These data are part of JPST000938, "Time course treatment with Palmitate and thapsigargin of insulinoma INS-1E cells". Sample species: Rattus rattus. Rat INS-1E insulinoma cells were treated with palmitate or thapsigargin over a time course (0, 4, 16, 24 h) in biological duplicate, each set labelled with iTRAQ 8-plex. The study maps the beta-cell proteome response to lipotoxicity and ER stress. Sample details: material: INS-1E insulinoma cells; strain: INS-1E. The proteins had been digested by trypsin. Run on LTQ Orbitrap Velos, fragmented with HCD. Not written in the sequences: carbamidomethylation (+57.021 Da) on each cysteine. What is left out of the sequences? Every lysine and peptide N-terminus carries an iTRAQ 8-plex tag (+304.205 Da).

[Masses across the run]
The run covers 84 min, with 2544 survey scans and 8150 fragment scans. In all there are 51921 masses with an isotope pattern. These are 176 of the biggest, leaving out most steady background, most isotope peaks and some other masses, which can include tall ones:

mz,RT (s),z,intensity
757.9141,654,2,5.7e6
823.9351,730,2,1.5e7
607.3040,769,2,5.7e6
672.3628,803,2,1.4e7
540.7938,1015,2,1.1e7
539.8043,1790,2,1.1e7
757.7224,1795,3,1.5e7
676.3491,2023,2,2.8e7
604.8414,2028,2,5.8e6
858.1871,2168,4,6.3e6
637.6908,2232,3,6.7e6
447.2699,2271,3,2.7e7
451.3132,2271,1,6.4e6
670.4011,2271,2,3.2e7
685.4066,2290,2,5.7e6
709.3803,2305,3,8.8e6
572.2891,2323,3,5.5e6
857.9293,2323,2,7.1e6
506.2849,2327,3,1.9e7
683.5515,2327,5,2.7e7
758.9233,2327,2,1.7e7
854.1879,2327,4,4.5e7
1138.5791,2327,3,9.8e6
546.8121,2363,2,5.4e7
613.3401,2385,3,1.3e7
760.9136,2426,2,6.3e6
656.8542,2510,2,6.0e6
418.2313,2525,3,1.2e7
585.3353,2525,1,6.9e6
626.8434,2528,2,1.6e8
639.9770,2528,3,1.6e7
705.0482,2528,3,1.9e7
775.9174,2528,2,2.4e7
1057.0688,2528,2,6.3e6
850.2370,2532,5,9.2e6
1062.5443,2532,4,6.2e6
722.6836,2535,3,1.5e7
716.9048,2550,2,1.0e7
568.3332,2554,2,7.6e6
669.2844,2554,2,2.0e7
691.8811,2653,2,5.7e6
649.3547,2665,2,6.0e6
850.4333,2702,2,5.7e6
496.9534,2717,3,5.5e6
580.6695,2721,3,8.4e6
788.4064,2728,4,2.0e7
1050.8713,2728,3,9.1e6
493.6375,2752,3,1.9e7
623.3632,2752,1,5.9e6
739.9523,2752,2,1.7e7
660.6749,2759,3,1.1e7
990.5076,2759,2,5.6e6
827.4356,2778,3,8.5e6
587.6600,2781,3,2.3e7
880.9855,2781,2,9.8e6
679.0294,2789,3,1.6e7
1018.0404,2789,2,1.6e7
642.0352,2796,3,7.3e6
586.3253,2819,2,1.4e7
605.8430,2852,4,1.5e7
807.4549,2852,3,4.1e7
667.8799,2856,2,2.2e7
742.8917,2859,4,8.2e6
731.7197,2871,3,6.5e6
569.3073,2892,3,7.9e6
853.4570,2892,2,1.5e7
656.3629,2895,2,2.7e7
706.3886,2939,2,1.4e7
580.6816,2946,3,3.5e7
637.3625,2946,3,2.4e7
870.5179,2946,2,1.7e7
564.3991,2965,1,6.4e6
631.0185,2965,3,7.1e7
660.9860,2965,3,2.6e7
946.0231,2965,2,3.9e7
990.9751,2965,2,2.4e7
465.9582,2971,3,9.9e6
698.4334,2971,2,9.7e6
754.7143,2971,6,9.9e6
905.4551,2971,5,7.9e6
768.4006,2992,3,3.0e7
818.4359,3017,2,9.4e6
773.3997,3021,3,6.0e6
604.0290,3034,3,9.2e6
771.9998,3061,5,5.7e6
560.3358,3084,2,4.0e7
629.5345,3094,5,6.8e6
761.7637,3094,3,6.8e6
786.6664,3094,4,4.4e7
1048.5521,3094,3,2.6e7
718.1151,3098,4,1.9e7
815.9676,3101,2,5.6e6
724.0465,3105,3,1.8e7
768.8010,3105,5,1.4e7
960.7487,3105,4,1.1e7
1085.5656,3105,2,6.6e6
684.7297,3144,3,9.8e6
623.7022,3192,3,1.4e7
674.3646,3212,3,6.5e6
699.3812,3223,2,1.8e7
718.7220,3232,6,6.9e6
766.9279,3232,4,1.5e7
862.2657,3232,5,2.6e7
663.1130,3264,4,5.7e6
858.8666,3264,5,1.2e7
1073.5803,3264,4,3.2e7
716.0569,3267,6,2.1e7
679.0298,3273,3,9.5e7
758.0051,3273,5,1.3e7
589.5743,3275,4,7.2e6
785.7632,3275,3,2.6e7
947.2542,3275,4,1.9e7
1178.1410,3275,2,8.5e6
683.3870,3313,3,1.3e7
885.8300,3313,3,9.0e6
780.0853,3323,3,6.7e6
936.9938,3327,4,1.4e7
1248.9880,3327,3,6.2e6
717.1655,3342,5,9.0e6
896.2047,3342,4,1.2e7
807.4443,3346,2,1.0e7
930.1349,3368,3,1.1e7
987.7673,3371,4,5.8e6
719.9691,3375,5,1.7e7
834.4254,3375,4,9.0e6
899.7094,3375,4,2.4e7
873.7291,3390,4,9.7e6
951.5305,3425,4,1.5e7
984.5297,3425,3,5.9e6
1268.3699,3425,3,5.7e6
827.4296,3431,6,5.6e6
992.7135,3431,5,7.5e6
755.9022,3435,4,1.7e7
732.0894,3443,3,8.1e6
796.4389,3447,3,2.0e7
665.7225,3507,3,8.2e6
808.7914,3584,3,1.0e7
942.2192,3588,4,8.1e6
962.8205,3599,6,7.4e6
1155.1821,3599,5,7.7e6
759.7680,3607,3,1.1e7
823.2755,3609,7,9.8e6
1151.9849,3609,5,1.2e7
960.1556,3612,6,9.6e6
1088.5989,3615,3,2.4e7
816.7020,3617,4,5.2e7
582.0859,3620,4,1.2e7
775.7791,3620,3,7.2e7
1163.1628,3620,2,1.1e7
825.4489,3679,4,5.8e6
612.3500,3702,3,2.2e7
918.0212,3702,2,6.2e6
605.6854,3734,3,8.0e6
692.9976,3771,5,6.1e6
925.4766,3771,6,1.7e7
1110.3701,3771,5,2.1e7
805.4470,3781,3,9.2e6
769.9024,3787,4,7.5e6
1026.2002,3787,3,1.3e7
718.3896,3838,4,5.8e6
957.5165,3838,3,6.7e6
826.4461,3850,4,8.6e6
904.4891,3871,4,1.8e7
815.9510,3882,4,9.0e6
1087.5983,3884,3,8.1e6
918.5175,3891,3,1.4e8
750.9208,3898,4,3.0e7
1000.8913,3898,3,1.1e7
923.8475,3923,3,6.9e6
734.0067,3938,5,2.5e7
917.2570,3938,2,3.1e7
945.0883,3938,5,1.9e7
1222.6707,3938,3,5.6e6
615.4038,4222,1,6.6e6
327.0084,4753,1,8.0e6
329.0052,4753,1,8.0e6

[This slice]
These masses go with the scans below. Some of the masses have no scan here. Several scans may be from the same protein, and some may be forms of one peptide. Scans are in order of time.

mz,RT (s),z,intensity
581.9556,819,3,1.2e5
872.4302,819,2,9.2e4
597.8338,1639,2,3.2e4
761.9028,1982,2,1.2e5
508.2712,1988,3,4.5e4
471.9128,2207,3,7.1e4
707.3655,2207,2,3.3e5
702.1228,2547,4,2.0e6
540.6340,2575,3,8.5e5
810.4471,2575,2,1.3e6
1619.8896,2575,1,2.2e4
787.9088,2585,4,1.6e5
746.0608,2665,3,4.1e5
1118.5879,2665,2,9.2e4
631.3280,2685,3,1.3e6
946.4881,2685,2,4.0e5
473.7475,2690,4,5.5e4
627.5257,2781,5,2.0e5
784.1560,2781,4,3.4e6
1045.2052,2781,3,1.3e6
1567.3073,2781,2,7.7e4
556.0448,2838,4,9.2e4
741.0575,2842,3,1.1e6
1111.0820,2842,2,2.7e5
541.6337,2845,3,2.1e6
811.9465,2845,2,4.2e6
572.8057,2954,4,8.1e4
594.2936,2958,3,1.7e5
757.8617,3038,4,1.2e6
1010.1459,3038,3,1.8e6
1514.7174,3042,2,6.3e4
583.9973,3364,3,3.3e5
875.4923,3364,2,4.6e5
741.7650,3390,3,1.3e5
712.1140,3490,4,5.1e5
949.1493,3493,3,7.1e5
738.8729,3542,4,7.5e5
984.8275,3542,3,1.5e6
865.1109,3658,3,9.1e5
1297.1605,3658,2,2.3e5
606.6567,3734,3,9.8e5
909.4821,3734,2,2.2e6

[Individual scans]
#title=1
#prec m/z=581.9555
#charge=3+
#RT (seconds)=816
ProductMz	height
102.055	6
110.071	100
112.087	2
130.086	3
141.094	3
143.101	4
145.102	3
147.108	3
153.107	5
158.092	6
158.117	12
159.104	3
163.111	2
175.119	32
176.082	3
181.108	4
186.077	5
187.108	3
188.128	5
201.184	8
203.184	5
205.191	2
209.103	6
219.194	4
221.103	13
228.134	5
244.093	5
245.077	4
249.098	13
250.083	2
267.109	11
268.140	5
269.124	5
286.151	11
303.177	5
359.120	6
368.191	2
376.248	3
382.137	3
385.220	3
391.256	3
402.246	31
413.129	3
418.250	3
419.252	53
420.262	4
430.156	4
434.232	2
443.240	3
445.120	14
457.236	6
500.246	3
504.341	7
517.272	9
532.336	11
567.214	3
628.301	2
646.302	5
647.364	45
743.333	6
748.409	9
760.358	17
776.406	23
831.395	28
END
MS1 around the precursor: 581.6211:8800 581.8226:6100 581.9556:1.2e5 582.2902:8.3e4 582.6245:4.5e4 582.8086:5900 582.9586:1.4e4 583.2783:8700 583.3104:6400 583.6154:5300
Candidate: NIDQHANEDVER - fairly confident, 90%
Protein: Ras-related protein Rab-10 (Rab10, P35281, Rattus norvegicus)
Fragment annotation:
102.055	imm(E)
110.071	imm(H)
112.087	imm(R-17)
158.092	y1-17
175.119	y1
181.108	HA-28 internal
209.103	HA internal
244.093	DQ internal
245.077	ED internal
286.151	y2-18
359.120	NED internal
385.220	y3-18
391.256	a1
419.252	b1
420.262	b1 isotope
430.156	ANED internal
500.246	y4-18
504.341	a2
532.336	b2
647.364	b3
743.333	y6-18

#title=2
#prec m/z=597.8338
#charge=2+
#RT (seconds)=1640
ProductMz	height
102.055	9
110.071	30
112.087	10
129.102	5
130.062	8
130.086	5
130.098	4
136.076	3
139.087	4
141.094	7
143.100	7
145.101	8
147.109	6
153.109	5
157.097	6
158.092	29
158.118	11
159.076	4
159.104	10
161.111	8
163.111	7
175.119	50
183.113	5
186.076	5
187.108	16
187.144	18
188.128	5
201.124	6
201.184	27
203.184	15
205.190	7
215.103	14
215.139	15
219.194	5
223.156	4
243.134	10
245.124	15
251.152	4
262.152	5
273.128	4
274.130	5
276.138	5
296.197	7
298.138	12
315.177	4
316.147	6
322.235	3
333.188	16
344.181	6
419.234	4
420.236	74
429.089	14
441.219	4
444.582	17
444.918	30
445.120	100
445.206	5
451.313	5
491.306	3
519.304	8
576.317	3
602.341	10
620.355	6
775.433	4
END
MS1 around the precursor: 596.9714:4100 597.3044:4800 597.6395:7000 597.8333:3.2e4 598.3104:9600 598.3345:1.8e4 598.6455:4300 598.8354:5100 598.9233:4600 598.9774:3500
Candidate: DVTLEASR - confident, 99%
Protein: Serine/threonine-protein phosphatase 2A 55 kDa regulatory subunit B gamma isoform (Ppp2r2c, P97888, Rattus norvegicus) (or a close relative)
Fragment annotation:
102.055	imm(E)
112.087	imm(R-17)
158.092	y1-17
175.119	y1
245.124	y2-17
262.152	y2
315.177	y3-18
333.188	y3
344.181	TLE internal
420.236	b1
445.206	y4-17
491.306	a2
519.304	b2
602.341	b3-18
620.355	b3
775.433	y7

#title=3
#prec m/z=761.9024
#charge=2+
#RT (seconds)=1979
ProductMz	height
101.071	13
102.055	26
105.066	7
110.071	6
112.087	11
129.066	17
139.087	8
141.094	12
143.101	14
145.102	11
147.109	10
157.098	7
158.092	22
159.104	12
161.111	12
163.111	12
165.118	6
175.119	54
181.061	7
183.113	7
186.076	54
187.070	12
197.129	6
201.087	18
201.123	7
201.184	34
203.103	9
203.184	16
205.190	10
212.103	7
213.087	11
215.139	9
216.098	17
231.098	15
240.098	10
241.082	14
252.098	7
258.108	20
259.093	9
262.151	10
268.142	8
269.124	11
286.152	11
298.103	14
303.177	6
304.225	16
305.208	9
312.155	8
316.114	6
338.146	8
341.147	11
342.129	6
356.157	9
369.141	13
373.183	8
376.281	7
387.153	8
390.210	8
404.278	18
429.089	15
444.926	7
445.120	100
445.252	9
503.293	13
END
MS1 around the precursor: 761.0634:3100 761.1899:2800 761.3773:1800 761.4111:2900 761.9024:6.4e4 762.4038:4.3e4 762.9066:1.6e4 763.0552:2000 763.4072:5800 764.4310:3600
Candidate: VTEEGAELSQR - confident, 99%
Protein: A-kinase anchoring protein 9 (Akap9, A0A0G2K548, Rattus norvegicus)
Fragment annotation:
101.071	imm(Q)
102.055	imm(E)
112.087	imm(R-17)
158.092	y1-17
175.119	y1
286.152	y2-17
303.177	y2
305.208	intact tag
373.183	y3-17
376.281	a1
390.210	y3
404.278	b1
503.293	y4

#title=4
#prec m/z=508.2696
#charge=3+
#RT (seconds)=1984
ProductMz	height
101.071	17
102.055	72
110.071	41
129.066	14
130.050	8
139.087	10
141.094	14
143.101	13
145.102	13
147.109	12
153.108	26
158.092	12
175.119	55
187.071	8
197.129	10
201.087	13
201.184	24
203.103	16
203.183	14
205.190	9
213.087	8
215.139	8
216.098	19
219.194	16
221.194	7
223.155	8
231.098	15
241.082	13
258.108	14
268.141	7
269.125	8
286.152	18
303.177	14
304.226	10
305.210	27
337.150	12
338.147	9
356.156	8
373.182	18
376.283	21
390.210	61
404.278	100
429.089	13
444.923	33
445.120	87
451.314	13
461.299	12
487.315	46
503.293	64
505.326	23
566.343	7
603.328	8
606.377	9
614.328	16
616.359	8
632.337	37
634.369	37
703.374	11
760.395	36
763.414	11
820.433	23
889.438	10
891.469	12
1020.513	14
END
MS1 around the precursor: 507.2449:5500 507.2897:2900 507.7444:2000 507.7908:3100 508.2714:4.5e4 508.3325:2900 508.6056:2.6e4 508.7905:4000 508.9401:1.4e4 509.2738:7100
Same neutral mass as scan 3, in a different charge state and at about the same time. Recurring here: scan 3's b1, y1, y2, y3 and y4.
Candidate: VTEEGAELSQR - confident, 99%
Protein: A-kinase anchoring protein 9 (Akap9, A0A0G2K548, Rattus norvegicus)
Fragment annotation:
101.071	imm(Q)
102.055	imm(E)
129.066	GA internal
158.092	y1-17
175.119	y1
187.071	EG internal
201.087	AE internal
203.103	TE-28 internal
213.087	TE-18 internal
216.098	SQ internal
231.098	TE internal
258.108	EGA internal
286.152	y2-17
303.177	y2
305.210	intact tag
373.182	y3-17
376.283	a1
390.210	y3
404.278	b1
487.315	b2-18
503.293	y4
505.326	b2
606.377	a3
614.328	y5-18
616.359	b3-18
632.337	y5
634.369	b3
703.374	y6
760.395	y7
763.414	b4
820.433	b5
889.438	y8
891.469	b6
1020.513	b7

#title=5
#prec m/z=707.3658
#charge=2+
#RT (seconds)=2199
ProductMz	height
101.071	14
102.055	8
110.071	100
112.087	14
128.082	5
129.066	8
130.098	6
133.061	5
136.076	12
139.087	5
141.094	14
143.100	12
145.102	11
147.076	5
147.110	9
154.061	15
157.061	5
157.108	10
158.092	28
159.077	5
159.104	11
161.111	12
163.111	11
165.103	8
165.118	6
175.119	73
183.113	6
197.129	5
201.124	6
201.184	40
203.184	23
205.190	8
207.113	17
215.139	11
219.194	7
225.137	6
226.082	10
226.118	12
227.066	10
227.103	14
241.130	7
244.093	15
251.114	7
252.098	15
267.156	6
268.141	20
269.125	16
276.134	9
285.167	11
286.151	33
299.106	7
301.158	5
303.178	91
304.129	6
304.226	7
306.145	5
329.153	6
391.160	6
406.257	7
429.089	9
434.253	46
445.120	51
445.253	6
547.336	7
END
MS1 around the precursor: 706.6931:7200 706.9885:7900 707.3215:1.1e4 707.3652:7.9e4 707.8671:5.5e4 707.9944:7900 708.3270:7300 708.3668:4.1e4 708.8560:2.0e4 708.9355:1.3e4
Candidate: ELSSFQDQR - confident, 99%
Protein: Meiotic nuclear division protein 1 homolog (Mnd1, F1LWN6, Rattus norvegicus)
Fragment annotation:
101.071	imm(Q)
102.055	imm(E)
112.087	imm(R-17)
157.108	y1-18
158.092	y1-17
175.119	y1
285.167	y2-18
286.151	y2-17
303.178	y2
391.160	FQD internal
406.257	a1
434.253	b1
547.336	b2

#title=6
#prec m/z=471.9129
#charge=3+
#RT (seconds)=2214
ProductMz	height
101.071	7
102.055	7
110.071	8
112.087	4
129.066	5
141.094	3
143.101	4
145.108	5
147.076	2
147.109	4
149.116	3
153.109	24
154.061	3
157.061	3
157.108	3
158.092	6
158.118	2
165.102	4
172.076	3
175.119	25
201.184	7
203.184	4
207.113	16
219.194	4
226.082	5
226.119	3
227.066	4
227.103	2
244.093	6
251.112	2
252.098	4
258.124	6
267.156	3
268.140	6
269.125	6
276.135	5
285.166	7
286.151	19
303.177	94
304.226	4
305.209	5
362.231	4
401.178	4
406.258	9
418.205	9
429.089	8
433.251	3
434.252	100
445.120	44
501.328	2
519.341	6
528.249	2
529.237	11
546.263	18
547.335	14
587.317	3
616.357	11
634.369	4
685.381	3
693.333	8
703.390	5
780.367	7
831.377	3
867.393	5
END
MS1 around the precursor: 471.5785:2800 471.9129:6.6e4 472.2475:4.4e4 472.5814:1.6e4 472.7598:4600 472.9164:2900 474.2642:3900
Same neutral mass as scan 5, in a different charge state and at about the same time. Shared peaks include scan 5's b1, b2, y1 and y2.
Candidate: ELSSFQDQR - confident, 99%
Protein: Meiotic nuclear division protein 1 homolog (Mnd1, F1LWN6, Rattus norvegicus)
Fragment annotation:
101.071	imm(Q)
102.055	imm(E)
112.087	imm(R-17)
157.108	y1-18
158.092	y1-17
175.119	y1
244.093	QD internal
276.135	FQ internal
285.166	y2-18
286.151	y2-17
303.177	y2
305.209	intact tag
401.178	y3-17
406.258	a1
418.205	y3
434.252	b1
519.341	a2
528.249	y4-18
529.237	y4-17
546.263	y4
547.335	b2
616.357	b3-18
634.369	b3
693.333	y5
703.390	b4-18
780.367	y6
867.393	y7

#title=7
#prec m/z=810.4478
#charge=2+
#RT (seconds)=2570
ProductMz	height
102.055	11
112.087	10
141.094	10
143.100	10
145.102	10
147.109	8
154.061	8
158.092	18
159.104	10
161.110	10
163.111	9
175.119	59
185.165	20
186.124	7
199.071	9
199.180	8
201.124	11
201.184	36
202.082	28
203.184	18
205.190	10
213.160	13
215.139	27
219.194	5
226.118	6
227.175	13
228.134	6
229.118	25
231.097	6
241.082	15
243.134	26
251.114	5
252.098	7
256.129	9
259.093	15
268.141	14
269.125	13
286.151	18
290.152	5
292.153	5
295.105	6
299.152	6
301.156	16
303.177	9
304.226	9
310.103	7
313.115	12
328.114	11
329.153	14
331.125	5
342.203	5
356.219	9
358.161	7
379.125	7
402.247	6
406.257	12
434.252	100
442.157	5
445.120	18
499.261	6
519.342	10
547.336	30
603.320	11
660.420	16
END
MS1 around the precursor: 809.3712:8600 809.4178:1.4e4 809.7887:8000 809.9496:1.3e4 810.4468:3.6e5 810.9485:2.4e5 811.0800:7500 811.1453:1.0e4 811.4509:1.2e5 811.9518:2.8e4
Candidate: EILVEESNVQR - confident, 99%
Protein: Serine/threonine-protein phosphatase 4 catalytic subunit (Ppp4c, Q5BJ92, Rattus norvegicus)
Fragment annotation:
102.055	imm(E)
112.087	imm(R-17)
158.092	y1-17
175.119	y1
286.151	y2-17
301.156	SNV internal
303.177	y2
313.115	ESN-18 internal
331.125	ESN internal
342.203	LVE internal
358.161	VEE internal
402.247	y3
406.257	a1
434.252	b1
499.261	y4-17
519.342	a2
547.336	b2
603.320	y5
660.420	b3

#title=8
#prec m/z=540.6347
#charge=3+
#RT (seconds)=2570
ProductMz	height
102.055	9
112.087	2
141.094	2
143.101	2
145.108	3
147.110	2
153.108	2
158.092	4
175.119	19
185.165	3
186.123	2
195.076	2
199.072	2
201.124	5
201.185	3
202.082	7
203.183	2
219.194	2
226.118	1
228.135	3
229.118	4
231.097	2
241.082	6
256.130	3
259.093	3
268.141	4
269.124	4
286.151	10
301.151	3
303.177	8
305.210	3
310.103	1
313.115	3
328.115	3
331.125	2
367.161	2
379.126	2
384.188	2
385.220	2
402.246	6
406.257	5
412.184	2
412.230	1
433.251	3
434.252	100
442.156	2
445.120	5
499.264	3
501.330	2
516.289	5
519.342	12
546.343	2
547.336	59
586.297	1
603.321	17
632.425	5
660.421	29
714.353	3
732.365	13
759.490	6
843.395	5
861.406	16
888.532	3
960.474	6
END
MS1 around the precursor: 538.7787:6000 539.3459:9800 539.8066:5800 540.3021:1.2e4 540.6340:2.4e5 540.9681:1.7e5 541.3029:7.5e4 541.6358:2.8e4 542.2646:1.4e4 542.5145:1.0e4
The same neutral mass as scan 7, in a different charge state and at about the same time. Recurring here: scan 7's b1, b2, b3, y1, y2, y3 and y5.
Candidate: EILVEESNVQR - confident, 99%
Protein: Serine/threonine-protein phosphatase 4 catalytic subunit (Ppp4c, Q5BJ92, Rattus norvegicus)
Fragment annotation:
102.055	imm(E)
112.087	imm(R-17)
158.092	y1-17
175.119	y1
201.124	VE-28 internal
202.082	SN internal
228.135	VQ internal
229.118	VE internal
231.097	EE-28 internal
241.082	EE-18 internal
259.093	EE internal
286.151	y2-17
301.151	SNV internal
303.177	y2
305.210	intact tag
313.115	ESN-18 internal
331.125	ESN internal
385.220	y3-17
402.246	y3
406.257	a1
434.252	b1
499.264	y4-17
516.289	y4
519.342	a2
547.336	b2
586.297	y5-17
603.321	y5
632.425	a3
660.421	b3
714.353	y6-18
732.365	y6
759.490	b4
843.395	y7-18
861.406	y7
888.532	b5
960.474	y8

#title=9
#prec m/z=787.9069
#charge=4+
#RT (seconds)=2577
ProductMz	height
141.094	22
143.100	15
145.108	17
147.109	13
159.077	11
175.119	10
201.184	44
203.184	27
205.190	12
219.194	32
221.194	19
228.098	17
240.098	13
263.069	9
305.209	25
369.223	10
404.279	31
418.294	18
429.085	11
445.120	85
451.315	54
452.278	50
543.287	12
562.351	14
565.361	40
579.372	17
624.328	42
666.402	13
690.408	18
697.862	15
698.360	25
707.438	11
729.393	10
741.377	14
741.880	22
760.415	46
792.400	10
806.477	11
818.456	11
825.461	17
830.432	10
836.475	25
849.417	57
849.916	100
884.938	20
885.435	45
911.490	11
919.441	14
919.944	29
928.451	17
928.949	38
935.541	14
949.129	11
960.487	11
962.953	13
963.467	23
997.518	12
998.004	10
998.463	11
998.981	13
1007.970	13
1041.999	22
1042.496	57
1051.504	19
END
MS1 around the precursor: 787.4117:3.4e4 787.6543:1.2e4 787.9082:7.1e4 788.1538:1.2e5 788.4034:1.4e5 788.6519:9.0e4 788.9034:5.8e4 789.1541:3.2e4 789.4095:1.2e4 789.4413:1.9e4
Candidate: VSSTERPADFSTDASSASLVEQQK - confident, 99%
Protein: Death-inducer obliterator 1 (Dido1, A0A8I5ZXE0, Rattus norvegicus)
Fragment annotation:
305.209	intact tag
404.279	b1
451.315	y1
562.351	y2-17
579.372	y2
624.328	b9^2+
690.408	y3-17
697.862	b10^2+
707.438	y3
741.377	b11^2+
741.880	b11^2+ isotope
818.456	y4-18
836.475	y4
849.417	b13^2+
849.916	b13^2+ isotope
884.938	b14^2+
919.441	b15-18^2+
919.944	b15-17^2+
928.451	b15^2+
935.541	y5
962.953	b16-18^2+
963.467	b16-18^2+ isotope
998.981	b17-17^2+
1041.999	b18-18^2+
1042.496	b18-17^2+

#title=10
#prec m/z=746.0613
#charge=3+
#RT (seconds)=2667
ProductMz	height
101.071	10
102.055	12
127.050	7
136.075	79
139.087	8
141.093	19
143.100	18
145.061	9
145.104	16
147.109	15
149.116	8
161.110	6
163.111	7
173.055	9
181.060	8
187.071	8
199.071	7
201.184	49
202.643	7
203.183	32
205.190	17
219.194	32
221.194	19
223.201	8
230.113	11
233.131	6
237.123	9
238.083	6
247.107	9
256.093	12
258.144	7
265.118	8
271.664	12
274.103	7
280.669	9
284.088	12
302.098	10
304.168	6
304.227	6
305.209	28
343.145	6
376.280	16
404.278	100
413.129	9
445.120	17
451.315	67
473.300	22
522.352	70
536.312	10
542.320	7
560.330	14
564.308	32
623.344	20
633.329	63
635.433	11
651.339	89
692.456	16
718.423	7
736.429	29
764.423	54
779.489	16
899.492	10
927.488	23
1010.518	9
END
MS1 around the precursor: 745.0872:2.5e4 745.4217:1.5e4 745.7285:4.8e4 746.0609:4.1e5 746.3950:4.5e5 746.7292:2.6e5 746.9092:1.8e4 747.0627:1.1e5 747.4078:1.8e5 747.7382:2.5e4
Candidate: VCSIYTQN(deam)GESGLAK - fairly confident, 85%; else something unlisted - doubtful, 15%
Protein: LAS1-like, ribosome biogenesis factor (Las1l, A0A096MJM8, Rattus norvegicus)
Fragment annotation:
101.071	imm(Q)
102.055	imm(E)
127.050	SG-18 internal
136.075	imm(Y)
145.061	SG internal
173.055	N(deam)G internal
187.071	GE internal
230.113	TQ internal
237.123	YT-28 internal
247.107	YT-18 internal
256.093	GES-18 internal
258.144	SGL internal
265.118	YT internal
274.103	GES internal
284.088	N(deam)GE-18 internal
302.098	N(deam)GE internal
305.209	intact tag
376.280	a1
404.278	b1
451.315	y1
522.352	y2
536.312	a2
564.308	b2
623.344	a3
633.329	b3-18
635.433	y3
651.339	b3
692.456	y4
736.429	a4
764.423	b4
779.489	y5
899.492	a5
927.488	b5
1010.518	b6-18

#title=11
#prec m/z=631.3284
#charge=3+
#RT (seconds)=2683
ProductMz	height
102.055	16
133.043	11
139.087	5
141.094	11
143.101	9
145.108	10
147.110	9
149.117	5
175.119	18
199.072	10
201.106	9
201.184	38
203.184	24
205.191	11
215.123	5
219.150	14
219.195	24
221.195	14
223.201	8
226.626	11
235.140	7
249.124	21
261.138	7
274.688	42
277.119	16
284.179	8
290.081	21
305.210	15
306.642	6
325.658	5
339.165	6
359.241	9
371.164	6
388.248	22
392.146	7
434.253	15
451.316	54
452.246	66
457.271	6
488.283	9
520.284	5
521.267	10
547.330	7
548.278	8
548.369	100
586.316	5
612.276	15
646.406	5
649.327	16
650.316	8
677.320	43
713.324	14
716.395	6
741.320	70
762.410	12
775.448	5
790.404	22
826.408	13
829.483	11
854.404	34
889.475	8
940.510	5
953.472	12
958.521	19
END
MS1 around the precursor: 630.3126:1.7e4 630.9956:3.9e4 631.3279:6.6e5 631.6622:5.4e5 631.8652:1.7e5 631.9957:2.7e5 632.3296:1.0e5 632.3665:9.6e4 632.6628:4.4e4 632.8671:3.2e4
Candidate: M(ox)CEIVFEDPK - confident, 99%
Protein: Bifunctional glutamate/proline--tRNA ligase (Eprs1, A0A8I6GJ92, Rattus norvegicus)
Fragment annotation:
102.055	imm(E)
133.043	imm(C(cam))
274.688	y2^2+
305.210	intact tag
392.146	FED internal
451.316	y1
452.246	b1
548.278	b2-64
548.369	y2
612.276	b2
677.320	b3-64
713.324	a3
741.320	b3
790.404	b4-64
826.408	a4
854.404	b4
889.475	b5-64
953.472	b5

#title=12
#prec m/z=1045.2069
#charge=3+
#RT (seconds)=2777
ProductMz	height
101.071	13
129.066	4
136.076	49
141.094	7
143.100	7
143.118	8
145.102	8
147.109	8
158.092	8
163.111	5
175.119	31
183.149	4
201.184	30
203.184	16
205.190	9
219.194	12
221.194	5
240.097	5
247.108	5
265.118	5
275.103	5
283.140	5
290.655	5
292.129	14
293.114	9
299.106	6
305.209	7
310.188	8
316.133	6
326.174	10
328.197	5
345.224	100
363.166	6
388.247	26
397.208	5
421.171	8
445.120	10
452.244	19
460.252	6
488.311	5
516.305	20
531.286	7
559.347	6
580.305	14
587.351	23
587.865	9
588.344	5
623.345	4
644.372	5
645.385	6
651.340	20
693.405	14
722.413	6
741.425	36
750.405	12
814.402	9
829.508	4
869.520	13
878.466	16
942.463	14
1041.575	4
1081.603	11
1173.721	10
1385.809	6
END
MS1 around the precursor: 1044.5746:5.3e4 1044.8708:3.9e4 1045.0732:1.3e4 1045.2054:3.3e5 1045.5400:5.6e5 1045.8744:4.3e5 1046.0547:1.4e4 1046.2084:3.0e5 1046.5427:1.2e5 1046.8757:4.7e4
Candidate: M(ox)QAYQYEQISADPDKPLADGIR - confident, 99%
Protein: SPT6 homolog, histone chaperone and transcription elongation factor (Supt6h, F1LR36, Rattus norvegicus)
Fragment annotation:
101.071	imm(Q)
136.076	imm(Y)
158.092	y1-17
175.119	y1
265.118	YE-28 internal
275.103	YE-18 internal
292.129	YQ internal
293.114	YE internal
305.209	intact tag
328.197	y3-17
345.224	y3
363.166	QAY internal
397.208	PLAD internal
421.171	QYE internal
452.244	b1
460.252	y4
516.305	b2-64
531.286	y5
580.305	b2
587.351	b3-64
588.344	b3-64 isotope
623.345	a3
644.372	y6
645.385	PDK internal
651.340	b3
693.405	y10^2+
741.425	y7
750.405	b4-64
814.402	b4
878.466	b5-64
942.463	b5
1173.721	y8
1385.809	y10

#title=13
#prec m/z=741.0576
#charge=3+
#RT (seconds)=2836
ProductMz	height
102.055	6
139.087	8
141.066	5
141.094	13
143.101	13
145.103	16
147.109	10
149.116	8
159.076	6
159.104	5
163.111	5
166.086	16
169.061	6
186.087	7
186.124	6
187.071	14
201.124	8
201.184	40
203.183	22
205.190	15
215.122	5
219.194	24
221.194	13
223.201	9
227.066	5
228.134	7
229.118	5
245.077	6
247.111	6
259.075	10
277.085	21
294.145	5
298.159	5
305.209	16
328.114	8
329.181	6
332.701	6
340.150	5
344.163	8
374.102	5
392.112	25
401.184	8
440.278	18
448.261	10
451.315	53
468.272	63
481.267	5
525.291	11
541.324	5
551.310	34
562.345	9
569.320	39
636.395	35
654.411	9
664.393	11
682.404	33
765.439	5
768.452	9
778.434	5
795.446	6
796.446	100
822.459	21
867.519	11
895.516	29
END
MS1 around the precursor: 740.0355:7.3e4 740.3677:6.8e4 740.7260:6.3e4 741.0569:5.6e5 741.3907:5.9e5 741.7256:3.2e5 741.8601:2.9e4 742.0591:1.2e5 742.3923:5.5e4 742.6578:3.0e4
Candidate: YTLNVM(ox)EDLGEGQK - confident, 99%
Protein: Plastin-3 (Pls3, Q63598, Rattus norvegicus)
Fragment annotation:
102.055	imm(E)
159.076	GE-28 internal
169.061	GE-18 internal
186.087	GQ internal
187.071	GE internal
201.124	DL-28 internal
227.066	ED-18 internal
228.134	LN internal
229.118	DL internal
245.077	ED internal
247.111	VM(ox) internal
259.075	M(ox)E-18 internal
277.085	M(ox)E internal
305.209	intact tag
329.181	TLN internal
374.102	M(ox)ED-18 internal
392.112	M(ox)ED internal
440.278	a1
451.315	y1
468.272	b1
541.324	a2
551.310	b2-18
562.345	y2-17
569.320	b2
636.395	y3
654.411	a3
664.393	b3-18
682.404	b3
765.439	y4
768.452	a4
778.434	b4-18
796.446	b4
822.459	y5
867.519	a5
895.516	b5

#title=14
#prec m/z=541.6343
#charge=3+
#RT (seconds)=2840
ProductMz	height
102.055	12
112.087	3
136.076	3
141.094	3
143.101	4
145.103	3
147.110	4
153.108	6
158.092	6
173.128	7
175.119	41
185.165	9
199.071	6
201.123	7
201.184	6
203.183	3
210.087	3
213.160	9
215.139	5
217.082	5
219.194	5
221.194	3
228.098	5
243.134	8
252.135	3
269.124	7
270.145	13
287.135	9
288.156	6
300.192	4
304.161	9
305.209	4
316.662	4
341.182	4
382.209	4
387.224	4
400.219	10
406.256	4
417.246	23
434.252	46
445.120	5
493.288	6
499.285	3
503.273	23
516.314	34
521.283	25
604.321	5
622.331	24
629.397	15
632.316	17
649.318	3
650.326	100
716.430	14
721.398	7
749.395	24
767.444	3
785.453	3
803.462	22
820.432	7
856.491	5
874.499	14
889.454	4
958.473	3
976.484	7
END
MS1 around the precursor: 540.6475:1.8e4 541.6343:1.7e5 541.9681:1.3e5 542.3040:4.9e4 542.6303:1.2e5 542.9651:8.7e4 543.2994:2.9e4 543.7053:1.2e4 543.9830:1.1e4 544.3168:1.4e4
Candidate: ESEVASSLVLER - confident, 99%
Protein: Single-stranded DNA-binding protein, mitochondrial (Ssbp1, P28042, Rattus norvegicus)
Fragment annotation:
102.055	imm(E)
112.087	imm(R-17)
158.092	y1-17
173.128	SL-28 internal
175.119	y1
185.165	LV-28 internal
199.071	SE-18 internal
201.123	SL internal
213.160	LV internal
215.139	LE-28 internal
217.082	SE internal
243.134	LE internal
270.145	SSL-18 internal
287.135	y2-17
288.156	SSL internal
300.192	SLV internal
304.161	y2
305.209	intact tag
387.224	SSLV internal
400.219	y3-17
406.256	a1
417.246	y3
434.252	b1
493.288	a2
499.285	y4-17
503.273	b2-18
516.314	y4
521.283	b2
622.331	a3
629.397	y5
632.316	b3-18
650.326	b3
716.430	y6
721.398	a4
749.395	b4
785.453	y7-18
803.462	y7
820.432	b5
856.491	y8-18
874.499	y8
889.454	b6-18
976.484	b7-18

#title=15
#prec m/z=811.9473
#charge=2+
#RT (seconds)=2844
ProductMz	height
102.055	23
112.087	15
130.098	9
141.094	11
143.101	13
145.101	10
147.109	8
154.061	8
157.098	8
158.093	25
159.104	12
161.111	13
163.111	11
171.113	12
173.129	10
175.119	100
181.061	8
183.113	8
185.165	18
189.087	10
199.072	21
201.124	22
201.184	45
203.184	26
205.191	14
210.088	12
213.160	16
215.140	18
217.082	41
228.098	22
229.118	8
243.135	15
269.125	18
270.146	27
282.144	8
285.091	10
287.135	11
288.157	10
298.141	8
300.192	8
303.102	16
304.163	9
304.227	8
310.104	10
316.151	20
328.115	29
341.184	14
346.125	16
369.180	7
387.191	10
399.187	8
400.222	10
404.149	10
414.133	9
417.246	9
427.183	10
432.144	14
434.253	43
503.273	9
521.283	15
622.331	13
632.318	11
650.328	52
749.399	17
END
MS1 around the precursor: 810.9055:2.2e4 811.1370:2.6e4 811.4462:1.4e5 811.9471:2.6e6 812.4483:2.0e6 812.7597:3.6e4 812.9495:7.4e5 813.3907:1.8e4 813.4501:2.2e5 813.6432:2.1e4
Same neutral mass as scan 14, in a different charge state and at about the same time. Recurring here: scan 14's b1, b2, b3, b4, y1, y2 and y3.
Candidate: ESEVASSLVLER - confident, 99%
Protein: Single-stranded DNA-binding protein, mitochondrial (Ssbp1, P28042, Rattus norvegicus)
Fragment annotation:
102.055	imm(E)
112.087	imm(R-17)
158.093	y1-17
175.119	y1
270.146	SSL-18 internal
287.135	y2-17
288.157	SSL internal
298.141	SEV-18 internal
300.192	SLV internal
304.163	y2
316.151	SEV internal
387.191	SEVA internal
400.222	y3-17
417.246	y3
434.253	b1
503.273	b2-18
521.283	b2
622.331	a3
632.318	b3-18
650.328	b3
749.399	b4

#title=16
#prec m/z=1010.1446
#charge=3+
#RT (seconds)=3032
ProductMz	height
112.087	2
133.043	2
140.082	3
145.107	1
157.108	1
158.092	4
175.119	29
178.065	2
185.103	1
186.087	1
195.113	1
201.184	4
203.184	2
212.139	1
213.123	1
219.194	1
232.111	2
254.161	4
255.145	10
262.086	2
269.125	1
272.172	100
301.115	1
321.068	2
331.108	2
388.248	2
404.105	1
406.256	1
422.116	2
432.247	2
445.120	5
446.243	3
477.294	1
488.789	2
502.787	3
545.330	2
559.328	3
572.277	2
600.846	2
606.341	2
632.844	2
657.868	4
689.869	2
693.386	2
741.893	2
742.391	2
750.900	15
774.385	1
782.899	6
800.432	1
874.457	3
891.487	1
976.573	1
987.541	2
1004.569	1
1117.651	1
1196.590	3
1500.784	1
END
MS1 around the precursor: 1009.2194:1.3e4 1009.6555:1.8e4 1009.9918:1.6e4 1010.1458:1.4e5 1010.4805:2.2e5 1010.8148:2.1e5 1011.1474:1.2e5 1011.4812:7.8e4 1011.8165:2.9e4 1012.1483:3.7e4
Candidate: TAERELLM(ox)NADVICCTCVGAGDPR - confident, 99%
Protein: Regulator of nonsense transcripts 1 (Upf1, A0A0U1RS25, Rattus norvegicus)
Fragment annotation:
112.087	imm(R-17)
133.043	imm(C(cam))
157.108	y1-18
158.092	y1-17
175.119	y1
186.087	NA internal
254.161	y2-18
255.145	y2-17
262.086	M(ox)N internal
272.172	y2
301.115	NAD internal
321.068	CC internal
404.105	CCT-18 internal
406.256	b1
422.116	CCT internal
446.243	b5^2+
477.294	b2
502.787	b6^2+
559.328	b7^2+
572.277	y6
606.341	b3
632.844	b8^2+
689.869	b9^2+
774.385	b11-17^2+
782.899	b11^2+
874.457	b5-17
891.487	b5
976.573	a6
987.541	b6-17
1004.569	b6
1117.651	b7
1500.784	b11-64

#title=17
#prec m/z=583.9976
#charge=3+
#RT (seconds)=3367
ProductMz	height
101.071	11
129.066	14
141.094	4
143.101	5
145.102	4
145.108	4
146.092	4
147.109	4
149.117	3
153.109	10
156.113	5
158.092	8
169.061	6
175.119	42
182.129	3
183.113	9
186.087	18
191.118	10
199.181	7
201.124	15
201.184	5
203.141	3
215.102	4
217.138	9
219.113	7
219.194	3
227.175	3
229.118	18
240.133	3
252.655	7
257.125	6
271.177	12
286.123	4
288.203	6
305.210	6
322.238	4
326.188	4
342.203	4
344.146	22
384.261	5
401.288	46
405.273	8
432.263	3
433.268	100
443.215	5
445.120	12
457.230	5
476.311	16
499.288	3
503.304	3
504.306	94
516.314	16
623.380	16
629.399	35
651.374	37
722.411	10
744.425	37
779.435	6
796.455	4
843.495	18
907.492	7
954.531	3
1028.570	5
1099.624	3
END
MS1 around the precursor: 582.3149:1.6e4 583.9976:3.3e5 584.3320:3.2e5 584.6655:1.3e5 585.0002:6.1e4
Candidate: QAFAGQVDLDLLR - confident, 99%
Protein: E3 ubiquitin-protein ligase HERC2 (Herc2, A0A0G2JUC9, Rattus norvegicus)
Fragment annotation:
101.071	imm(Q)
129.066	AG internal
158.092	y1-17
175.119	y1
186.087	GQ internal
191.118	AF-28 internal
199.181	LL-28 internal
201.124	DL-28 internal
215.102	VD internal
219.113	AF internal
227.175	LL internal
229.118	DL internal
257.125	AGQ internal
271.177	y2-17
288.203	y2
305.210	intact tag
342.203	LDL internal
344.146	DLD internal
384.261	y3-17
401.288	y3
405.273	a1
433.268	b1
443.215	VDLD internal
457.230	DLDL internal
476.311	a2
499.288	y4-17
504.306	b2
516.314	y4
623.380	a3
629.399	y5
651.374	b3
722.411	b4
744.425	y6
779.435	b5
843.495	y7
907.492	b6
954.531	y8-17
1028.570	y9
1099.624	y10

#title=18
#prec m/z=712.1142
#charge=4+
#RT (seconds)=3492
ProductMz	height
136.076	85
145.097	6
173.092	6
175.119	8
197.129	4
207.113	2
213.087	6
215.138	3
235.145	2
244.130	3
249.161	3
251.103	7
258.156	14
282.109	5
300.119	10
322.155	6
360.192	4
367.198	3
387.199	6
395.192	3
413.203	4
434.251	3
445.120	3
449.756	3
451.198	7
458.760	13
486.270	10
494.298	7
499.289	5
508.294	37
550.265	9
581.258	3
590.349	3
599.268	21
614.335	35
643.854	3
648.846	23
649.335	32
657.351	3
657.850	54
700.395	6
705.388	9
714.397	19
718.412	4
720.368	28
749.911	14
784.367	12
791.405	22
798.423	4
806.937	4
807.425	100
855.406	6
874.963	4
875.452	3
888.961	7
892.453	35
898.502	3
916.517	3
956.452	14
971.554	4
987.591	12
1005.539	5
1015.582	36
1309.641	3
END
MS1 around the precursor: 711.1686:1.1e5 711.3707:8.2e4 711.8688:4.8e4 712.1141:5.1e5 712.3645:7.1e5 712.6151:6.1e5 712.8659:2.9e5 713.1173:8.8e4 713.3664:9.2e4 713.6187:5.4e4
Candidate: ERQPTVPDSLADYITAAYVEM(ox)R - confident, 99%
Protein: DNA replication licensing factor MCM7 (Mcm7, A6KSS8, Rattus norvegicus)
Fragment annotation:
136.076	imm(Y)
145.097	TA-28 internal
173.092	TA internal
175.119	y1
197.129	VP internal
213.087	PD internal
215.138	IT internal
244.130	TAA internal
258.156	y2-64
282.109	PDS-18 internal
300.119	PDS internal
322.155	y2
387.199	y3-64
413.203	TVPD internal
434.251	b1
449.756	b5-18^2+
451.198	y3
458.760	b5^2+
486.270	y4-64
499.289	b6-18^2+
508.294	b6^2+
550.265	y4
590.349	b2
599.268	PDSLAD internal
614.335	b8^2+
648.846	b9-18^2+
649.335	b9-17^2+
657.850	b9^2+
700.395	b3-18
705.388	b10-18^2+
714.397	b10^2+
718.412	b3
720.368	y6-64
749.911	b11^2+
784.367	y6
791.405	y7-64
807.425	b12^2+
855.406	y7
888.961	b13^2+
892.453	y8-64
898.502	b5-18
916.517	b5
956.452	y8
987.591	a6
1005.539	y9-64
1015.582	b6

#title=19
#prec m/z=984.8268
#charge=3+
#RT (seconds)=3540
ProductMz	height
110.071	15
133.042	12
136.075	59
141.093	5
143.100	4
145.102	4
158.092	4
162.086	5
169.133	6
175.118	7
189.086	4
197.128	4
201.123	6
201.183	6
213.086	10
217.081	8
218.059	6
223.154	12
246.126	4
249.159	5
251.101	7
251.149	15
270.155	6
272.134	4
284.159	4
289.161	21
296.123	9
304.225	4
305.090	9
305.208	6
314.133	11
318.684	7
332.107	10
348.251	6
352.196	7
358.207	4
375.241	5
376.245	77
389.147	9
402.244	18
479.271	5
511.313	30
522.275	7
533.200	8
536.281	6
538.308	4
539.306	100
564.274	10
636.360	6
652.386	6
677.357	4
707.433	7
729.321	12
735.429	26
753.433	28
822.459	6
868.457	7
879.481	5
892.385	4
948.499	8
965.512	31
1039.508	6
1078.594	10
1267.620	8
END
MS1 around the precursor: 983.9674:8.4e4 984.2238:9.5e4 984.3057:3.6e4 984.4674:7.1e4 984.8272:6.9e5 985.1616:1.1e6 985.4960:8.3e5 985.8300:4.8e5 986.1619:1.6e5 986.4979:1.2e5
Candidate: AYPVSGCLDYLSEDLPDTIHIGGR - confident, 99%
Protein: Death-inducer obliterator 1 (Dido1, A0A8I5ZXE0, Rattus norvegicus)
Fragment annotation:
110.071	imm(H)
133.042	imm(C(cam))
136.075	imm(Y)
158.092	y1-17
169.133	PV-28 internal
175.118	y1
189.086	SE-28 internal
197.128	PV internal
201.123	LS internal
213.086	PD internal
217.081	SE internal
218.059	GC internal
223.154	IH-28 internal
251.149	IH internal
270.155	y5^2+
272.134	y3-17
284.159	PVS internal
289.161	y3
296.123	PDT-18 internal
305.090	SGC internal
305.208	intact tag
314.133	PDT internal
332.107	SED internal
348.251	a1
352.196	TIH internal
376.245	b1
389.147	CLD internal
402.244	y4
511.313	a2
522.275	y5-17
539.306	b2
564.274	PDTIH internal
636.360	b3
652.386	y6
677.357	PDTIHI internal
707.433	a4
735.429	b4
753.433	y7
822.459	b5
868.457	y8
879.481	b6
965.512	y9
1039.508	b7
1078.594	y10
1267.620	b9

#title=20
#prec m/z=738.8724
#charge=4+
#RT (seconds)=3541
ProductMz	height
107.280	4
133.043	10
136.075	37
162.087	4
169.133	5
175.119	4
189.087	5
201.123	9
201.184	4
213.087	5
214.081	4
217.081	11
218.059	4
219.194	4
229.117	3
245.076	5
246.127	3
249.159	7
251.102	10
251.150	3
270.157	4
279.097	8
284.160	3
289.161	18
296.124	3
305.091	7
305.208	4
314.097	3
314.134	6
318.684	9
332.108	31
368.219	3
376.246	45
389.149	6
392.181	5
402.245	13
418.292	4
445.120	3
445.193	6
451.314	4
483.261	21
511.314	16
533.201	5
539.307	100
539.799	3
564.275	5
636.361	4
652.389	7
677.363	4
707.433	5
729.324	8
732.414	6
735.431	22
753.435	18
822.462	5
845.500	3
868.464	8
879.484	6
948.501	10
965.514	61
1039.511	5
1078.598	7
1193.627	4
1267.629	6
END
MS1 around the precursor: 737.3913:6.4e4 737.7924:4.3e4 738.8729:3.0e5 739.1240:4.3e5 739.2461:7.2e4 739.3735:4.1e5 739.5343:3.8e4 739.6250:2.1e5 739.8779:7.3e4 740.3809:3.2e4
The same neutral mass as scan 19, in a different charge state and at about the same time. Recurring here: that scan's y3, y4, y5^2+, y6, y7, y8, y9 and y10.
Candidate: AYPVSGCLDYLSEDLPDTIHIGGR - confident, 99%
Protein: Death-inducer obliterator 1 (Dido1, A0A8I5ZXE0, Rattus norvegicus)
Fragment annotation:
133.043	imm(C(cam))
136.075	imm(Y)
175.119	y1
189.087	SE-28 internal
201.123	LS internal
213.087	PD internal
217.081	SE internal
218.059	GC internal
229.117	LD internal
245.076	ED internal
251.102	DY-28 internal
251.150	IH internal
270.157	y5^2+
279.097	DY internal
284.160	PVS internal
289.161	y3
296.124	PDT-18 internal
305.091	SGC internal
305.208	intact tag
314.097	SED-18 internal
314.134	PDT internal
332.108	SED internal
368.219	y7-18^2+
376.246	b1
389.149	CLD internal
392.181	LDY internal
402.245	y4
445.193	LSED internal
483.261	y9^2+
511.314	a2
539.307	b2
539.799	y10^2+
564.275	PDTIH internal
636.361	b3
652.389	y6
677.363	PDTIHI internal
707.433	a4
735.431	b4
753.435	y7
822.462	b5
868.464	y8
879.484	b6
948.501	y9-17
965.514	y9
1039.511	b7
1078.598	y10
1193.627	y11
1267.629	b9

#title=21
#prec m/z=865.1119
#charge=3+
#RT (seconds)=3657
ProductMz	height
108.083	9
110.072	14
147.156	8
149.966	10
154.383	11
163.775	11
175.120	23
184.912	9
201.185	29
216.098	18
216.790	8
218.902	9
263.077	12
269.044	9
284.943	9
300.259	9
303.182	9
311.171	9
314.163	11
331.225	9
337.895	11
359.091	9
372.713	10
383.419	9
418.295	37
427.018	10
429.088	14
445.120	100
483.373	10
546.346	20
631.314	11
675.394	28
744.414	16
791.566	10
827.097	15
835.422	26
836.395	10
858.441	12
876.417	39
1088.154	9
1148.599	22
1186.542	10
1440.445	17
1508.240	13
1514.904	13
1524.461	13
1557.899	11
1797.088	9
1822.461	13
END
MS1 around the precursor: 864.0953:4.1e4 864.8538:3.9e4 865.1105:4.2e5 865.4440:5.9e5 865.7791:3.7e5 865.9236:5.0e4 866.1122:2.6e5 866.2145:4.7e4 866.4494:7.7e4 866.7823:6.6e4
Candidate: LQECIAELSQQLGTSEQAQR - fairly confident, 90%
Protein: Myosin phosphatase Rho interacting protein (Mprip, A0A0G2JUR5, Rattus norvegicus)
Fragment annotation:
175.120	y1
303.182	y2
418.295	b1
546.346	b2
631.314	y5
675.394	b3
835.422	b4
876.417	y8
1148.599	b7

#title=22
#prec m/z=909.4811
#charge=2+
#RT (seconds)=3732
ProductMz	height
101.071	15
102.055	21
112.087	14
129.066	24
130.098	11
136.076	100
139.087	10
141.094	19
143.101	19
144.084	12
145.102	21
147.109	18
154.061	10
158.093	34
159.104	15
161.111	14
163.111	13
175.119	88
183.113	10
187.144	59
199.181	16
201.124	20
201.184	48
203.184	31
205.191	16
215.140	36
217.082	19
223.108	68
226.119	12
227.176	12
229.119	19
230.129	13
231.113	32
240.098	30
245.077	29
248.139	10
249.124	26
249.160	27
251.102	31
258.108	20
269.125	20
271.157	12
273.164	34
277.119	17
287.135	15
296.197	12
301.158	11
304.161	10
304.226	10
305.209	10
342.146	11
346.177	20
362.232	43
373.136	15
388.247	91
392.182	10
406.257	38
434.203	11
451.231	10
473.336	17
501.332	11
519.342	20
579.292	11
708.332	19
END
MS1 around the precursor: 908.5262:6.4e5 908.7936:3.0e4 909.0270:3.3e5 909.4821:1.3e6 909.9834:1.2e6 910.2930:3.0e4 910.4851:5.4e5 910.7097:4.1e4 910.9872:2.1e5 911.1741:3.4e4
Candidate: TIISYIDEQFER - confident, 99%
Protein: Septin-2 (Septin2, Q91Y81, Rattus norvegicus)
Fragment annotation:
101.071	imm(Q)
102.055	imm(E)
112.087	imm(R-17)
136.076	imm(Y)
158.093	y1-17
175.119	y1
287.135	y2-17
304.161	y2
305.209	intact tag
373.136	DEQ internal
392.182	YID internal
406.257	b1
434.203	y3-17
451.231	y3
501.332	b2-18
519.342	b2
579.292	y4
708.332	y5

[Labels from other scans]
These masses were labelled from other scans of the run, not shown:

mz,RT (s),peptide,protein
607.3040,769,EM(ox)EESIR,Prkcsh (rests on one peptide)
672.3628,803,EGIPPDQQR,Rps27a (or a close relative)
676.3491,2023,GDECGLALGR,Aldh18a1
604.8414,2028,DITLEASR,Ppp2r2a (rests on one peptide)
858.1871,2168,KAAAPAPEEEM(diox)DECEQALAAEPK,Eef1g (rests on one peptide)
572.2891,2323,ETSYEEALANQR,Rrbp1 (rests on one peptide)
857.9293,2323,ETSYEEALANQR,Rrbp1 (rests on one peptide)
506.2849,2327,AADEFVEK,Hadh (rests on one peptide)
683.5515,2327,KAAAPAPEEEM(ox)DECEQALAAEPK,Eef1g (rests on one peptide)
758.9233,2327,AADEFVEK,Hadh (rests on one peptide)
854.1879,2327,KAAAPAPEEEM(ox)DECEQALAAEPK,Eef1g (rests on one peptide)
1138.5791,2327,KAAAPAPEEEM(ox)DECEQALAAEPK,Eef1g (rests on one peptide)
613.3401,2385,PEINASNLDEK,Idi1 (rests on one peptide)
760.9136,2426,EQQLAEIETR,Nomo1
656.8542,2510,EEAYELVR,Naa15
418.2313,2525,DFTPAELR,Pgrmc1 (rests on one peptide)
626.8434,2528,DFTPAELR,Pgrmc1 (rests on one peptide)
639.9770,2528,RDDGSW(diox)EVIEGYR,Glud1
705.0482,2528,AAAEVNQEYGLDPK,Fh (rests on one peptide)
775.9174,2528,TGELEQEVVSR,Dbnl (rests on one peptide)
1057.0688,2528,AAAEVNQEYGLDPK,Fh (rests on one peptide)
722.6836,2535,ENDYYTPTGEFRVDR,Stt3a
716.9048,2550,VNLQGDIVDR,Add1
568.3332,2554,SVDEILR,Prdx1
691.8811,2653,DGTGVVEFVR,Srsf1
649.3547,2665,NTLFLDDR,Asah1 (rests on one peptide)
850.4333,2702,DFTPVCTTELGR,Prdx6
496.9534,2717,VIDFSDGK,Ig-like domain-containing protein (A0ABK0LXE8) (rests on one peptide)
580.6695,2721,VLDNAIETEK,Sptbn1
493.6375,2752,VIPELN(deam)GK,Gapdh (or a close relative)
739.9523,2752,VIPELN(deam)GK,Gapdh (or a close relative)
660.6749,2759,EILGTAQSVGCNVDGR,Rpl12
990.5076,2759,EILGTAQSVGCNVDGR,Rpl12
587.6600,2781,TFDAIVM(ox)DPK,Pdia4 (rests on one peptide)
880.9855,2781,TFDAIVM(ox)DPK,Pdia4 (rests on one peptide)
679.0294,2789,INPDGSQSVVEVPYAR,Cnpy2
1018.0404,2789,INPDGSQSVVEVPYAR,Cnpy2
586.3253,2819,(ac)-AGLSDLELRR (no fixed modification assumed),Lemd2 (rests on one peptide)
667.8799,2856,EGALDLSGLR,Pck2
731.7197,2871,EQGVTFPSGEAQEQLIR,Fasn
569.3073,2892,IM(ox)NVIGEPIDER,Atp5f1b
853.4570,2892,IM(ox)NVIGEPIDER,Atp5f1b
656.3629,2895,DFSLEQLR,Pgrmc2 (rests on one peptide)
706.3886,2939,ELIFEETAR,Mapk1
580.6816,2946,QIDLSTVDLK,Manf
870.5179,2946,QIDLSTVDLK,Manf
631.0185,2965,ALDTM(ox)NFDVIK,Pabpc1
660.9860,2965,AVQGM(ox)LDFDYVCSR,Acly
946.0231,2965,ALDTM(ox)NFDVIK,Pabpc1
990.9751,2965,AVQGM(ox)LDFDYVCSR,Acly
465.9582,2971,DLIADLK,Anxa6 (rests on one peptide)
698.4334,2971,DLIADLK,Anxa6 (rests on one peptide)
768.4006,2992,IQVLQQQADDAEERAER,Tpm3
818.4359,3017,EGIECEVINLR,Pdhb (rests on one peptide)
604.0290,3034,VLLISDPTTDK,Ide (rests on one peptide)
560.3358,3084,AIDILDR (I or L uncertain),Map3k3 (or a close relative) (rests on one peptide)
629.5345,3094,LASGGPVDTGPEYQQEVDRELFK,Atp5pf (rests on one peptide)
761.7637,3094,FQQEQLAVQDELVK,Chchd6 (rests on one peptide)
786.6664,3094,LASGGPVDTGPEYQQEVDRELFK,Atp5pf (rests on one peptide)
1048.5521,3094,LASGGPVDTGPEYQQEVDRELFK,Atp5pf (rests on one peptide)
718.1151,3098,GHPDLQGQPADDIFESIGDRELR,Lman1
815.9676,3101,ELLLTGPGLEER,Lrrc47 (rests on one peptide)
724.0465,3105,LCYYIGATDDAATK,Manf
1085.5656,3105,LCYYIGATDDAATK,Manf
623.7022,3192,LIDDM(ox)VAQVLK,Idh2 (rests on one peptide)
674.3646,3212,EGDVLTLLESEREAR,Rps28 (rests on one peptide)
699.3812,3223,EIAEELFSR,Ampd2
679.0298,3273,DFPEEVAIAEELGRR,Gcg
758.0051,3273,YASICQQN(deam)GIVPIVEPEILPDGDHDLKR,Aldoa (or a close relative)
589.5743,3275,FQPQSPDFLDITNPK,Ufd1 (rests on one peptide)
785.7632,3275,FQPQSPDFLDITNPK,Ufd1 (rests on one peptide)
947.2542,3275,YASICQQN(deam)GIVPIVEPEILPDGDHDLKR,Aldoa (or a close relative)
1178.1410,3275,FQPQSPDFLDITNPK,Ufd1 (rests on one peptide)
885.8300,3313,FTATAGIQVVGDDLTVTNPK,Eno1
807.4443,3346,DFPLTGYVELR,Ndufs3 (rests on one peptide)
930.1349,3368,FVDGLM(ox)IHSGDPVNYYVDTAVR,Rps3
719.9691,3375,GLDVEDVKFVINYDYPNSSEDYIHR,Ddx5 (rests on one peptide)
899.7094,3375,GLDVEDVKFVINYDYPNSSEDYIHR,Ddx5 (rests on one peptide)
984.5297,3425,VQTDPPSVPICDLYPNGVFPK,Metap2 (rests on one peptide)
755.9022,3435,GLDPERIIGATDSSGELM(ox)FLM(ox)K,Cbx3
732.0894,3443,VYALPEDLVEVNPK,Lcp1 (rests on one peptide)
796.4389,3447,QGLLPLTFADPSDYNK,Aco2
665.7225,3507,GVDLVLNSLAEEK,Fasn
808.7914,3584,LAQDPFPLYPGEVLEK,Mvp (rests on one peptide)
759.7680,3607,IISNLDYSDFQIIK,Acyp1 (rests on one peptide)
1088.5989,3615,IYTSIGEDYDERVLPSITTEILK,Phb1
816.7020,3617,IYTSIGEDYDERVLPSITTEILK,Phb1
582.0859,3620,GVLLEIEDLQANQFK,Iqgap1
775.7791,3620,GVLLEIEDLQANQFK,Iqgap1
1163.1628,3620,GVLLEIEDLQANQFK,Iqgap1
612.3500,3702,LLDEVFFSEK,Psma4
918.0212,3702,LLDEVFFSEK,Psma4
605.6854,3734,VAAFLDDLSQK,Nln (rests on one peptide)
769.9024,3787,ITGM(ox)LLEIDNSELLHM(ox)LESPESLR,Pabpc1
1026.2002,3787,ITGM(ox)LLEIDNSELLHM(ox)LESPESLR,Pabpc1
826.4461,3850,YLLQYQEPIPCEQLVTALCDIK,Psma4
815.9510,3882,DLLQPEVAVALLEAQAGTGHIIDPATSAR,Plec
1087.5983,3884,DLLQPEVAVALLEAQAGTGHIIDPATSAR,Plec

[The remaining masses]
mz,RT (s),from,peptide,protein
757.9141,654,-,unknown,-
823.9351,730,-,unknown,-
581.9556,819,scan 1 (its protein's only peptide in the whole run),NIDQHANEDVER,Rab10 (rests on one peptide)
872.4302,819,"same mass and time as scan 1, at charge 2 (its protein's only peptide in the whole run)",NIDQHANEDVER,Rab10 (rests on one peptide)
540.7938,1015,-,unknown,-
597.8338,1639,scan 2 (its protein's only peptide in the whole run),DVTLEASR,Ppp2r2c (or a close relative) (rests on one peptide)
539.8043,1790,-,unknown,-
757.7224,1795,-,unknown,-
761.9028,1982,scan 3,VTEEGAELSQR,Akap9
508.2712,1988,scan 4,VTEEGAELSQR,Akap9
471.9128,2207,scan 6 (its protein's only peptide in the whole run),ELSSFQDQR,Mnd1 (rests on one peptide)
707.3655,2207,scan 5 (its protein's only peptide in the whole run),ELSSFQDQR,Mnd1 (rests on one peptide)
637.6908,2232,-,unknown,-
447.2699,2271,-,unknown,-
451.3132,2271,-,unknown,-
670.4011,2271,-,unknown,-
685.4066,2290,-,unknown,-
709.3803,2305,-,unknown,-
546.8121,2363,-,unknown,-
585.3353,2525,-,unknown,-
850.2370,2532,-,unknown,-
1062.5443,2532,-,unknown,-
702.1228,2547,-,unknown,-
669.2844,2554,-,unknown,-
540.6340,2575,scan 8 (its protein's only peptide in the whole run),EILVEESNVQR,Ppp4c (rests on one peptide)
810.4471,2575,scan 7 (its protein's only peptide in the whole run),EILVEESNVQR,Ppp4c (rests on one peptide)
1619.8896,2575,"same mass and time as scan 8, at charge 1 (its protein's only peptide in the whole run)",EILVEESNVQR,Ppp4c (rests on one peptide)
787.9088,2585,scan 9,VSSTERPADFSTDASSASLVEQQK,Dido1
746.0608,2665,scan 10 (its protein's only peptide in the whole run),VCSIYTQN(deam)GESGLAK,Las1l (rests on one peptide)
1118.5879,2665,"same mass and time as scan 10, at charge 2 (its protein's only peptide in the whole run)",VCSIYTQN(deam)GESGLAK,Las1l (rests on one peptide)
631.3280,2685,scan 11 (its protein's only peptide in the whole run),M(ox)CEIVFEDPK,Eprs1 (rests on one peptide)
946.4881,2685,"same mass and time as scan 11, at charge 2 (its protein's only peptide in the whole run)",M(ox)CEIVFEDPK,Eprs1 (rests on one peptide)
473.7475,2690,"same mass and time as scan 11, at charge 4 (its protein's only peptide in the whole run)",M(ox)CEIVFEDPK,Eprs1 (rests on one peptide)
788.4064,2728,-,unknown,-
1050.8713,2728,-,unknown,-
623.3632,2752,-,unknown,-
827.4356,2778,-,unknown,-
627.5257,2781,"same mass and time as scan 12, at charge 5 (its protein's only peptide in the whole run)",M(ox)QAYQYEQISADPDKPLADGIR,Supt6h (rests on one peptide)
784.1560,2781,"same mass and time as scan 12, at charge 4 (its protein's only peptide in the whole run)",M(ox)QAYQYEQISADPDKPLADGIR,Supt6h (rests on one peptide)
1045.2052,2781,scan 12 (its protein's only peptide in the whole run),M(ox)QAYQYEQISADPDKPLADGIR,Supt6h (rests on one peptide)
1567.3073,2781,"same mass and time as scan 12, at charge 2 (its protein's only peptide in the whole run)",M(ox)QAYQYEQISADPDKPLADGIR,Supt6h (rests on one peptide)
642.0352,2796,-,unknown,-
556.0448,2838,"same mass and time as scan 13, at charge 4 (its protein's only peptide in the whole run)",YTLNVM(ox)EDLGEGQK,Pls3 (rests on one peptide)
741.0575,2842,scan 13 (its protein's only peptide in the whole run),YTLNVM(ox)EDLGEGQK,Pls3 (rests on one peptide)
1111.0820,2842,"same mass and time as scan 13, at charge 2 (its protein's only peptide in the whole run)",YTLNVM(ox)EDLGEGQK,Pls3 (rests on one peptide)
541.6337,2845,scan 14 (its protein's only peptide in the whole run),ESEVASSLVLER,Ssbp1 (rests on one peptide)
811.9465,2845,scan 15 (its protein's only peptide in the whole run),ESEVASSLVLER,Ssbp1 (rests on one peptide)
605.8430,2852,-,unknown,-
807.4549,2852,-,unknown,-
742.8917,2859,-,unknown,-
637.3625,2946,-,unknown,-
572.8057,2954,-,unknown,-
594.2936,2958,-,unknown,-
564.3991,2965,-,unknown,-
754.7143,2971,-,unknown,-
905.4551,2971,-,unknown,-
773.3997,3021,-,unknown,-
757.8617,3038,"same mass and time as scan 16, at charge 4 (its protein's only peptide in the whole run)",TAERELLM(ox)NADVICCTCVGAGDPR,Upf1 (rests on one peptide)
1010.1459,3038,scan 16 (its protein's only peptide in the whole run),TAERELLM(ox)NADVICCTCVGAGDPR,Upf1 (rests on one peptide)
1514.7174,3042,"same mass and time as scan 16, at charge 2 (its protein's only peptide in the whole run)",TAERELLM(ox)NADVICCTCVGAGDPR,Upf1 (rests on one peptide)
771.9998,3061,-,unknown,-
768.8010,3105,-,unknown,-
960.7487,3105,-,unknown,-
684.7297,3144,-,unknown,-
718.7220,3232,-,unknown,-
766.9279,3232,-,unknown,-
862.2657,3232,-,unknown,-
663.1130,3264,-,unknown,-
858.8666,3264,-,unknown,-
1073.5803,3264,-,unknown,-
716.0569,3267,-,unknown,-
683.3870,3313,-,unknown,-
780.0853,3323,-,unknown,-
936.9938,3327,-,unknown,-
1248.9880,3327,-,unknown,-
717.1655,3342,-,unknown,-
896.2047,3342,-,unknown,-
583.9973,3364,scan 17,QAFAGQVDLDLLR,Herc2
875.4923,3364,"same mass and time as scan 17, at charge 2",QAFAGQVDLDLLR,Herc2
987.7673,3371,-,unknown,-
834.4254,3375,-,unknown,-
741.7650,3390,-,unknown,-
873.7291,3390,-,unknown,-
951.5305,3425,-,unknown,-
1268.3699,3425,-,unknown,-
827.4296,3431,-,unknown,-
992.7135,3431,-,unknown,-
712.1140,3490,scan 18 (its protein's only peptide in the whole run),ERQPTVPDSLADYITAAYVEM(ox)R,Mcm7 (rests on one peptide)
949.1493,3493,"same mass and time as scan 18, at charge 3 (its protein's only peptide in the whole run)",ERQPTVPDSLADYITAAYVEM(ox)R,Mcm7 (rests on one peptide)
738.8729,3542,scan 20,AYPVSGCLDYLSEDLPDTIHIGGR,Dido1
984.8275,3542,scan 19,AYPVSGCLDYLSEDLPDTIHIGGR,Dido1
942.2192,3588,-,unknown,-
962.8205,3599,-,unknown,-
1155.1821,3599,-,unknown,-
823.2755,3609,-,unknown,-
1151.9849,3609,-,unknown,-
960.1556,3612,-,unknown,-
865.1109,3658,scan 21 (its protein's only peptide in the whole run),LQECIAELSQQLGTSEQAQR,Mprip (rests on one peptide)
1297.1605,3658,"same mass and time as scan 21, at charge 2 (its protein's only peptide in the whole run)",LQECIAELSQQLGTSEQAQR,Mprip (rests on one peptide)
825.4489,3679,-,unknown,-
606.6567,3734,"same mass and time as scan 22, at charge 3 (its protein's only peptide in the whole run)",TIISYIDEQFER,Septin2 (rests on one peptide)
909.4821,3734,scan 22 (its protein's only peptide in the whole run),TIISYIDEQFER,Septin2 (rests on one peptide)
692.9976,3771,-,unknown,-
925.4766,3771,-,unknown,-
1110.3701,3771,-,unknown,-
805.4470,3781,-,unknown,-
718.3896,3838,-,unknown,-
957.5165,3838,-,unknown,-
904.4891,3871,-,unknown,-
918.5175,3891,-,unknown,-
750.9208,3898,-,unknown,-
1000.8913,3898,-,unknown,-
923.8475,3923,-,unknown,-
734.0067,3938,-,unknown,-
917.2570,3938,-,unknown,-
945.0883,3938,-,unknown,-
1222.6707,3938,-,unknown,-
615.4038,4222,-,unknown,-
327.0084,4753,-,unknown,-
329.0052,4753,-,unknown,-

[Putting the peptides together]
- Scans 9, 19 and 20: 2 peptides of Death-inducer obliterator 1 (Dido1, A0A8I5ZXE0, Rattus norvegicus). These scans cover residues 1070-1093 and 1449-1472 of its 2258 residues.